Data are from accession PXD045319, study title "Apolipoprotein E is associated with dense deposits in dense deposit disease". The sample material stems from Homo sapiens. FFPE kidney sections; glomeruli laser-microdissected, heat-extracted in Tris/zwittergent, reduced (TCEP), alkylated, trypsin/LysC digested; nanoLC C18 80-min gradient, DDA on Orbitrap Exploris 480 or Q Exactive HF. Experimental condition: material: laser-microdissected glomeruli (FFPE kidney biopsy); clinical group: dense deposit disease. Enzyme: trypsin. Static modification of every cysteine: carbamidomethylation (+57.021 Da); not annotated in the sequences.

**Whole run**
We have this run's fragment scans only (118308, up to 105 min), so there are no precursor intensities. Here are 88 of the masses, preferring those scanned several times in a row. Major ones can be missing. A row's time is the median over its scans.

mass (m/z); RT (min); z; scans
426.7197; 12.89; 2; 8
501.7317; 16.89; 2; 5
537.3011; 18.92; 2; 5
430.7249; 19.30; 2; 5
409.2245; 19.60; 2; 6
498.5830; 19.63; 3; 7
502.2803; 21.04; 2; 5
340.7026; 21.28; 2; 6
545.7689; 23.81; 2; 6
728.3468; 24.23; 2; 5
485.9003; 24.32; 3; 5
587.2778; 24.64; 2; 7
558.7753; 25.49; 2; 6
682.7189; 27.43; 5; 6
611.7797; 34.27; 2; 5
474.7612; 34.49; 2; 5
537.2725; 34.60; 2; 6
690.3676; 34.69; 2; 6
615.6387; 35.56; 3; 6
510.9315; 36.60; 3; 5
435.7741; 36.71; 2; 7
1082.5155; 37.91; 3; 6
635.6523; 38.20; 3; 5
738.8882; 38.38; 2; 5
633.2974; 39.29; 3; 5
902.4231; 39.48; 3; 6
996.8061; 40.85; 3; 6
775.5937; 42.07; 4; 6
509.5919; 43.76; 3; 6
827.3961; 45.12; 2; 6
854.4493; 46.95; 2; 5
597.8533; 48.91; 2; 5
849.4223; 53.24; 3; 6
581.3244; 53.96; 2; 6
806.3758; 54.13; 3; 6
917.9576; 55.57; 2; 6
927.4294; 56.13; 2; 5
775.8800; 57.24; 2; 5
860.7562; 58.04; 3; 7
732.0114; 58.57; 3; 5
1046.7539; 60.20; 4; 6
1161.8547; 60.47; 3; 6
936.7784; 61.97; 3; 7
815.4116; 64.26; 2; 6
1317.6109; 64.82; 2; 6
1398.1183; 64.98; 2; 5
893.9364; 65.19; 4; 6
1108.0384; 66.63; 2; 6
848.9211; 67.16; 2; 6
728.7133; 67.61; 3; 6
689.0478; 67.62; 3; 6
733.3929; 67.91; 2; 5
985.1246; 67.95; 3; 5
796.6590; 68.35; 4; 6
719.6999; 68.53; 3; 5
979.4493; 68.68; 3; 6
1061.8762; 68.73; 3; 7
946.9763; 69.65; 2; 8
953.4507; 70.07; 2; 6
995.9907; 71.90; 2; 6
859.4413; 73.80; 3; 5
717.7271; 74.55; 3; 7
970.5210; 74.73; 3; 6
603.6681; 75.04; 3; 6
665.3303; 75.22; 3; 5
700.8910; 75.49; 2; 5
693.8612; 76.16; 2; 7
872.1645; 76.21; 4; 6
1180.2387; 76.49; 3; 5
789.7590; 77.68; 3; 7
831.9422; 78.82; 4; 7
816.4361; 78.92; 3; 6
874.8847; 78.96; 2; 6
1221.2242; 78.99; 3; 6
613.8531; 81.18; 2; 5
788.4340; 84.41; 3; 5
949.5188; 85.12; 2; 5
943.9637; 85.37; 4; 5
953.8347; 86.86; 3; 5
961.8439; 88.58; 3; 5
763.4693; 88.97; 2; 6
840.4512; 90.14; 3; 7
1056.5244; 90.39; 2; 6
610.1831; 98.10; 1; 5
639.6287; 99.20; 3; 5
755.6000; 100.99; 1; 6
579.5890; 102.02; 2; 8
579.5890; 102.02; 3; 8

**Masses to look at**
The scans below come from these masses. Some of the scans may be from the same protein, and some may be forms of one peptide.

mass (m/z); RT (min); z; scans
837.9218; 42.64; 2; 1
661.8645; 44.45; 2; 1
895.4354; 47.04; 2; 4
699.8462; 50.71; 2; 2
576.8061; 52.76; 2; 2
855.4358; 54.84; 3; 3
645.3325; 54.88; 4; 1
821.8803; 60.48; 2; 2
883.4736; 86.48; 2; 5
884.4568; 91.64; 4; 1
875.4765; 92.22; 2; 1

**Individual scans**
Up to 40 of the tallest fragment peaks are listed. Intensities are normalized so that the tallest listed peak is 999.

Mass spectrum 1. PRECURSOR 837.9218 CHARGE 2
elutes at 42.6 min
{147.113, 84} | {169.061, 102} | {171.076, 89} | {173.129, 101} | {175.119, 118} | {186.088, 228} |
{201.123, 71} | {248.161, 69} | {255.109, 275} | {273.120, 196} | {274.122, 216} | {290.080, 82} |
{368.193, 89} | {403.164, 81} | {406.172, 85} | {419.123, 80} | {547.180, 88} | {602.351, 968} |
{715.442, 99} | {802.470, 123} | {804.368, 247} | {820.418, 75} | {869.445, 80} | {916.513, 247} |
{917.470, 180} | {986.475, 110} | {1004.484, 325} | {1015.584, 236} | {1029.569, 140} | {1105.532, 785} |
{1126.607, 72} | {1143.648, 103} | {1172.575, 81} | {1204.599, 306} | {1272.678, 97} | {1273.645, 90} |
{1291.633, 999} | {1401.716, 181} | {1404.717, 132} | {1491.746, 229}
Suggested sequence: ICEEQVNSLPGSITK
ID confidence: 0.99
Close rivals: none
Protein: Complement C3 (C3, P01024)
Matched peaks: {"147.113": "y1 +K", "248.161": "y2 +T", "602.351": "y6", "715.442": "y7 +L", "802.470": "y8 +S", "916.513": "y9 +N", "1015.584": "y10 +V", "1143.648": "y11 +Q", "1272.678": "y12 +E", "1401.716": "y13 +E", "274.122": "b2 +IC", "403.164": "b3 +E", "1126.607": "y11-NH3", "419.123": "internal-CEE", "547.180": "internal-CEEQ"}

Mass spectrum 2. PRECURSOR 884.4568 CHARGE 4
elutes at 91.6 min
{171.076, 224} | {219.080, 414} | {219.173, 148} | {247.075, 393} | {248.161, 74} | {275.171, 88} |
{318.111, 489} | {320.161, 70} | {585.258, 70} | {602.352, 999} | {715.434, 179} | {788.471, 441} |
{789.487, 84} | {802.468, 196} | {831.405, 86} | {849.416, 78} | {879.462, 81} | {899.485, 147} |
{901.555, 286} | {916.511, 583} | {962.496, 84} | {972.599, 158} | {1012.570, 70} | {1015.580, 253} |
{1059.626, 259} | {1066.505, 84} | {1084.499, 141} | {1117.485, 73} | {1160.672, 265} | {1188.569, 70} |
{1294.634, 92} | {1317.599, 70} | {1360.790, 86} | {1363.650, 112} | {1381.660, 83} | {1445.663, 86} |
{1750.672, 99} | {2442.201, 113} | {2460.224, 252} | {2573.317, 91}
Suggested sequence: DMALTAFVLISLQEAK(me)DICEEQVNSLPGSITK
ID confidence: 0.25
Close rivals: none
Protein: Complement C3 (C3, P01024), if the peptide is right
Matched peaks: {"248.161": "y2 +TK", "602.352": "y6", "715.434": "y7 +L", "802.468": "y8 +S", "916.511": "y9 +N", "1015.580": "y10 +V", "2460.224": "y22", "2573.317": "y23 +I", "247.075": "b2 +DM", "318.111": "b3 +A", "849.416": "b8", "962.496": "b9 +L", "899.485": "y9-NH3", "2442.201": "y22-H2O", "831.405": "b8-H2O", "219.080": "a2", "320.161": "internal-TAF"}

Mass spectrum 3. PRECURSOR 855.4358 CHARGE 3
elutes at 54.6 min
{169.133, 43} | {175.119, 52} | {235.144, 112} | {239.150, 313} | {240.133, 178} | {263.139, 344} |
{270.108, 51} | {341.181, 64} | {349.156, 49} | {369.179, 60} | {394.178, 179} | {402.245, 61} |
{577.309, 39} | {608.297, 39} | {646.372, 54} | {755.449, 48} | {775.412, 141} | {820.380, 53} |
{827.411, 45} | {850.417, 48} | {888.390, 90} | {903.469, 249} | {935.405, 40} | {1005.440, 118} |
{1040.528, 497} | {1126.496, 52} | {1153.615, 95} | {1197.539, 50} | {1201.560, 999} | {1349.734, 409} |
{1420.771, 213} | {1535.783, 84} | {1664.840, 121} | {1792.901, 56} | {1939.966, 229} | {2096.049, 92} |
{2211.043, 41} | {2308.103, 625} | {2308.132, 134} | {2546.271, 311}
Suggested sequence: QKPDGVFQEDAPVIHQEMIGGLR
ID confidence: 0.99
Close rivals: none
Protein: Complement C3 (C3, P01024)
Matched peaks: {"175.119": "y1 +R", "402.245": "y4 +GGL", "646.372": "y6 +MI", "775.412": "y7 +E", "903.469": "y8 +Q", "1040.528": "y9 +H", "1153.615": "y10 +I", "577.309": "y10(2+)", "1349.734": "y12 +PV", "1420.771": "y13 +A", "1664.840": "y15 +ED", "1792.901": "y16 +Q", "1939.966": "y17 +F", "2096.049": "y19 +GV", "2308.132": "y21 +PD", "239.150": "b2-H2O", "240.133": "b2-NH3", "270.108": "internal-PDG", "341.181": "internal-KPD", "369.179": "internal-PDGV"}

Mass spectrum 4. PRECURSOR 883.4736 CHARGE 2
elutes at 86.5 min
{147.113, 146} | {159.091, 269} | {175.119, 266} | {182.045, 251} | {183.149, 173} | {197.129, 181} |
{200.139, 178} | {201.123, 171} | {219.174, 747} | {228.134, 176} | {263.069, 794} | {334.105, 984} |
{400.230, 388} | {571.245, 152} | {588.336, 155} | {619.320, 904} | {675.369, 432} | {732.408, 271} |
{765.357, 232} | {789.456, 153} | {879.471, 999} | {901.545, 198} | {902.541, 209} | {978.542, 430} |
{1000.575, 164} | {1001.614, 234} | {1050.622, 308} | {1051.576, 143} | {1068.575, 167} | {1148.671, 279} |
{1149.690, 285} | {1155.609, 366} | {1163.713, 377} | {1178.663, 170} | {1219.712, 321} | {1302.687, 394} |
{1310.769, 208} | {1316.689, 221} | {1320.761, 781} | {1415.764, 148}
Suggested sequence: DM(ox)ALTAFVLISLQEAK
ID confidence: 0.90
Close rivals: none
Protein: Complement C3 (C3, P01024)
Matched peaks: {"147.113": "y1 +K", "588.336": "y5", "675.369": "y6 +S", "901.545": "y8 +LI", "263.069": "b2 +DM(ox)", "334.105": "b3 +A", "200.139": "y2-H2O", "201.123": "y2-NH3", "902.541": "y8+i"}

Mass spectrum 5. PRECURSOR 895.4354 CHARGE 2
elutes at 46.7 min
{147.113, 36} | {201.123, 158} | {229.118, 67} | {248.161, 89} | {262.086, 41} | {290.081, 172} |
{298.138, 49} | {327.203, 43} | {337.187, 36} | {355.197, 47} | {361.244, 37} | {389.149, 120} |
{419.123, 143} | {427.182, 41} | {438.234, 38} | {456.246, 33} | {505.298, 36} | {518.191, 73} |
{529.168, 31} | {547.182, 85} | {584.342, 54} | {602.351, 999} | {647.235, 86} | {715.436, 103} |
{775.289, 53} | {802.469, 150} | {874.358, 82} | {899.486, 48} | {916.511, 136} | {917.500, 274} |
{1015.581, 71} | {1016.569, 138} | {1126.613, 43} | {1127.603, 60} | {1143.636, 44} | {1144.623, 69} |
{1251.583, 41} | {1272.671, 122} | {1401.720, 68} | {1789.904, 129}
Against scan 1, the neutral mass is about 115.03 Da heavier. The peaks in common include that scan's y6, y7, y8, y9, y10, y11, y12 and y13. Shifted by that mass: that scan's b2 to 389.149 (b3 here), b3 to 518.191 (b4 here).
Suggested sequence: DICEEQVNSLPGSITK
ID confidence: 0.99
Close rivals: none
Protein: Complement C3 (C3, P01024)
Matched peaks: {"147.113": "y1 +K", "248.161": "y2 +T", "361.244": "y3 +I", "505.298": "y5 +GS", "602.351": "y6 +P", "715.436": "y7 +L", "802.469": "y8 +S", "916.511": "y9 +N", "1015.581": "y10 +V", "1143.636": "y11 +Q", "1272.671": "y12 +E", "1401.720": "y13 +E", "229.118": "b2 +DI", "389.149": "b3 +C", "518.191": "b4 +E", "647.235": "b5 +E", "775.289": "b6 +Q", "874.358": "b7 +V", "584.342": "y6-H2O", "899.486": "y9-NH3", "1126.613": "y11-NH3", "201.123": "a2", "262.086": "internal-CE-CO", "290.081": "internal-CE", "355.197": "internal-SLPG", "419.123": "internal-CEE", "456.246": "internal-PGSIT", "547.182": "internal-CEEQ"}

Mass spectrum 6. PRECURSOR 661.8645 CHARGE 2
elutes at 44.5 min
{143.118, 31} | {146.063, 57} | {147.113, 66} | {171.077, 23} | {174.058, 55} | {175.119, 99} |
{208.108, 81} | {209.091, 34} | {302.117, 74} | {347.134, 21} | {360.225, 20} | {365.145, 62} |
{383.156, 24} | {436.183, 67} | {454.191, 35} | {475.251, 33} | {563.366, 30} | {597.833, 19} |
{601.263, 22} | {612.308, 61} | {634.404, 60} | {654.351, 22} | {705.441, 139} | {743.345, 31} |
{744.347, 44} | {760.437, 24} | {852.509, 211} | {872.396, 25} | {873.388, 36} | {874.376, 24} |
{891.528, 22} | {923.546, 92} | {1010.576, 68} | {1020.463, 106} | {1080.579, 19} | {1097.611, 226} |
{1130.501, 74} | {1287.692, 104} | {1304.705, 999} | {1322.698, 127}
Suggested sequence: QPSSAFAAFVK(me)R
ID confidence: 0.85
Close rivals: none
Protein: Complement C3 (C3, P01024)
Matched peaks: {"175.119": "y1 +R", "563.366": "y4 +FVK(me)", "634.404": "y5 +A", "705.441": "y6 +A", "852.509": "y7 +F", "923.546": "y8 +A", "1010.576": "y9 +S", "1097.611": "y10 +S", "597.833": "y11(2+) +P", "1080.579": "y10-NH3", "208.108": "b2-H2O", "209.091": "b2-NH3", "383.156": "b4-NH3", "454.191": "b5-NH3", "601.263": "b6-NH3"}

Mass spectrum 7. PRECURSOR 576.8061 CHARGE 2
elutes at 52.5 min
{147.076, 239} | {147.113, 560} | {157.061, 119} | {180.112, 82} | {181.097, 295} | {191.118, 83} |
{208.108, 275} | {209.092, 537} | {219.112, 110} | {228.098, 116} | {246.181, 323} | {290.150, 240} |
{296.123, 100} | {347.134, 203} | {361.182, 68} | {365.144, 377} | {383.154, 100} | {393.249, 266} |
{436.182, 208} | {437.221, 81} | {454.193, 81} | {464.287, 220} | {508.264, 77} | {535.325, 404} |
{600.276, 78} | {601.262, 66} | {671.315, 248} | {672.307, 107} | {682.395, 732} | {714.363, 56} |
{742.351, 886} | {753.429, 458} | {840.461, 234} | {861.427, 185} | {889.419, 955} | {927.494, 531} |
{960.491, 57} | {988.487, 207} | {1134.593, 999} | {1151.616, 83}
Compared with scan 6, this peptide measures about 170.12 Da lighter. Moved by the same mass: scan 6's y4 to 393.249 (y3 here), y5 to 464.287 (y4 here), y6 to 535.325 (y5 here), y7 to 682.395 (y6 here), y8 to 753.429 (y7 here).
Suggested sequence: QPSSAFAAFVK
ID confidence: 0.99
Close rivals: none
Protein: Complement C3 (C3, P01024)
Matched peaks: {"147.113": "y1 +K", "246.181": "y2 +V", "393.249": "y3 +F", "464.287": "y4 +A", "535.325": "y5 +A", "682.395": "y6 +F", "753.429": "y7 +A", "840.461": "y8 +S", "927.494": "y9 +S", "208.108": "b2-H2O", "209.092": "b2-NH3", "296.123": "b3-NH3", "383.154": "b4-NH3", "454.193": "b5-NH3", "600.276": "b6-H2O", "601.262": "b6-NH3", "671.315": "b7-H2O", "742.351": "b8-H2O", "889.419": "b9-H2O", "988.487": "b10-H2O", "191.118": "internal-AF-CO", "219.112": "internal-AF", "290.150": "internal-AFA", "437.221": "internal-FAAF"}

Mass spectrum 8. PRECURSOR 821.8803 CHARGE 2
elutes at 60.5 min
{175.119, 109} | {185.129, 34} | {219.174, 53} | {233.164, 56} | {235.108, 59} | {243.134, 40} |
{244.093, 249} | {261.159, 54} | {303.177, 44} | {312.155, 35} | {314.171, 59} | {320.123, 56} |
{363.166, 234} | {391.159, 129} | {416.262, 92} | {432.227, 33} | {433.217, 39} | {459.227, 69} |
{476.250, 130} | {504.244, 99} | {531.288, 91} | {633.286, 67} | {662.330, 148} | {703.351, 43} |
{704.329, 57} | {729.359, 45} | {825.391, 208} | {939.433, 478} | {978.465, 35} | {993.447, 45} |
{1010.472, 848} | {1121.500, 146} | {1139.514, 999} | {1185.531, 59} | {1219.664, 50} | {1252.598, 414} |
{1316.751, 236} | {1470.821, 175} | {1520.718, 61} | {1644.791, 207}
Suggested sequence: AGDFLEANYMN(deam)LQR
ID confidence: 0.99
Close rivals: none
Protein: Complement C3 (C3, P01024)
Matched peaks: {"175.119": "y1 +R", "303.177": "y2 +Q", "416.262": "y3 +L", "531.288": "y4 +N(deam)", "662.330": "y5 +M", "825.391": "y6 +Y", "939.433": "y7 +N", "1010.472": "y8 +A", "1139.514": "y9 +E", "1252.598": "y10 +L", "244.093": "b3 +AGD", "391.159": "b4 +F", "504.244": "b5 +L", "633.286": "b6 +E", "704.329": "b7 +A", "993.447": "y8-NH3", "1121.500": "y9-H2O", "363.166": "a4", "476.250": "a5", "233.164": "internal-FL-CO", "243.134": "internal-LE", "261.159": "internal-FL", "314.171": "internal-LEA", "320.123": "internal-GDF"}

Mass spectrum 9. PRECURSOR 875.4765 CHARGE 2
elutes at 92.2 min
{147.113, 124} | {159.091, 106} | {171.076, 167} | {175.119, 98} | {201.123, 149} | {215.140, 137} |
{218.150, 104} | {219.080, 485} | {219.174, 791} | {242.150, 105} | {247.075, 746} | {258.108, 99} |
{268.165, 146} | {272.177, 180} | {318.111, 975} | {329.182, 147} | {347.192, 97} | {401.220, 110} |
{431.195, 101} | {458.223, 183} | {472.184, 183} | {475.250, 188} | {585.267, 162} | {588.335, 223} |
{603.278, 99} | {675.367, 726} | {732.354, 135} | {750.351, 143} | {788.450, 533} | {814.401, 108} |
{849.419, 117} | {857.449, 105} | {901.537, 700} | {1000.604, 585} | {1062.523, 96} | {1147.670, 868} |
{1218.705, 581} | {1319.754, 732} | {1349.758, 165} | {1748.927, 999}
Relative to scan 4, this peptide measures about 15.99 Da lighter. Shared peaks include scan 4's y1, y5, y6 and y8. Shifted by that mass: that scan's b2 to 247.075, b3 to 318.111.
Suggested sequence: DMALTAFVLISLQEAK
ID confidence: 0.99
Close rivals: none
Protein: Complement C3 (C3, P01024)
Matched peaks: {"147.113": "y1 +K", "218.150": "y2 +A", "347.192": "y3 +E", "475.250": "y4 +Q", "588.335": "y5 +L", "675.367": "y6 +S", "788.450": "y7 +I", "901.537": "y8 +L", "1000.604": "y9 +V", "1147.670": "y10 +F", "1218.705": "y11 +A", "1319.754": "y12 +T", "247.075": "b2 +DM", "318.111": "b3 +A", "431.195": "b4 +L", "603.278": "b6 +TA", "750.351": "b7 +F", "849.419": "b8 +V", "201.123": "y2-NH3", "329.182": "y3-H2O", "458.223": "y4-NH3", "585.267": "b6-H2O", "219.080": "a2", "215.140": "internal-LT", "242.150": "internal-LQ", "258.108": "internal-QE"}

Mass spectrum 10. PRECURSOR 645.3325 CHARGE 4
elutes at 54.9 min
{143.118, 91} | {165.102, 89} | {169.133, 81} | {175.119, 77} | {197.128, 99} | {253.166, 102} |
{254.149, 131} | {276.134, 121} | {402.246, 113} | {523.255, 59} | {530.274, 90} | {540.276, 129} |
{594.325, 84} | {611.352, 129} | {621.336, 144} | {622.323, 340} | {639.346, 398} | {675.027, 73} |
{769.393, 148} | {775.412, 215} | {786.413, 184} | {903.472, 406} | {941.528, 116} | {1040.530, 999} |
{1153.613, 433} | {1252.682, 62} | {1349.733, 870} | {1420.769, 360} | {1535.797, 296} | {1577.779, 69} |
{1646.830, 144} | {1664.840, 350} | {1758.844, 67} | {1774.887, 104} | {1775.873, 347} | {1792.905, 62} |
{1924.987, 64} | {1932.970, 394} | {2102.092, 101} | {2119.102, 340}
Compared with scan 3, this peptide measures about 14.02 Da heavier. Shared peaks include scan 3's y7, y8, y9, y10, y12, y13, y15 and y16.
Suggested sequence: QK(me)PDGVFQEDAPVIHQEMIGGLR
ID confidence: 0.85
Close rivals: none
Protein: Complement C3 (C3, P01024)
Matched peaks: {"175.119": "y1 +R", "402.246": "y4 +GGL", "775.412": "y7 +EMI", "903.472": "y8 +Q", "1040.530": "y9 +H", "1153.613": "y10 +I", "1252.682": "y11 +V", "1349.733": "y12 +P", "1420.769": "y13 +A", "1535.797": "y14 +D", "1664.840": "y15 +E", "1792.905": "y16 +Q", "540.276": "b5", "639.346": "b6 +V", "786.413": "b7 +F", "1646.830": "y15-H2O", "1774.887": "y16-H2O", "1775.873": "y16-NH3", "253.166": "b2-H2O", "254.149": "b2-NH3", "523.255": "b5-NH3", "621.336": "b6-H2O", "622.323": "b6-NH3", "769.393": "b7-NH3", "611.352": "a6", "169.133": "internal-PV-CO", "197.128": "internal-PV", "276.134": "internal-FQ"}

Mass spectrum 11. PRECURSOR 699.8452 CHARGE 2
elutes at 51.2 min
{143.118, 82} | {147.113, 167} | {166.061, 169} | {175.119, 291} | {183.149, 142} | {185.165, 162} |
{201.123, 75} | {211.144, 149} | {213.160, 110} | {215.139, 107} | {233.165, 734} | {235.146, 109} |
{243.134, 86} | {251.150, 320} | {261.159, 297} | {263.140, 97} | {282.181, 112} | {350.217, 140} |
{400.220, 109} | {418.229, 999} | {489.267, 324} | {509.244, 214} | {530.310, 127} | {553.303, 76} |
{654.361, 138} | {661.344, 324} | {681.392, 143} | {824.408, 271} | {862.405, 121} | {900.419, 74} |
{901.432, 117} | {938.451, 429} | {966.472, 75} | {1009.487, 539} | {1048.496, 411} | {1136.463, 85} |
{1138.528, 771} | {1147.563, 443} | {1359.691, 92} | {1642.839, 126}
Suggested sequence: FLEANYMNLQR
ID confidence: 0.99
Close rivals: none
Protein: Complement C3 (C3, P01024)
Matched peaks: {"175.119": "y1 +R", "661.344": "y5", "824.408": "y6 +Y", "938.451": "y7 +N", "1009.487": "y8 +A", "1138.528": "y9 +E", "261.159": "b2 +FL", "233.165": "a2", "215.139": "internal-LE-CO", "243.134": "internal-LE"}

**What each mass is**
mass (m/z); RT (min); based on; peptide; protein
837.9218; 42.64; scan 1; ICEEQVNSLPGSITK; C3
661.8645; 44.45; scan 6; QPSSAFAAFVK(me)R; C3
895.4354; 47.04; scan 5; DICEEQVNSLPGSITK; C3
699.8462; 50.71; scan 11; FLEANYMNLQR; C3
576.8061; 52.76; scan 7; QPSSAFAAFVK; C3
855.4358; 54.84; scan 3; QKPDGVFQEDAPVIHQEMIGGLR; C3
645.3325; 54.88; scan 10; QK(me)PDGVFQEDAPVIHQEMIGGLR; C3
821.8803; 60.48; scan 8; AGDFLEANYMN(deam)LQR; C3
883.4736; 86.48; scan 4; DM(ox)ALTAFVLISLQEAK; C3
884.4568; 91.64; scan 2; DMALTAFVLISLQEAK(me)DICEEQVNSLPGSITK (only a guess); C3, if the peptide is right
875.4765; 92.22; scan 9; DMALTAFVLISLQEAK; C3

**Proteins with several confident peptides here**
- Scans 1, 3, 4, 5, 6, 7, 8, 9, 10 and 11: 8 peptides of Complement C3 (C3, P01024). These scans cover residues 1061-1072, 1112-1134 and 1140-1185 of its 1663 residues. Scan 2 may belong here too.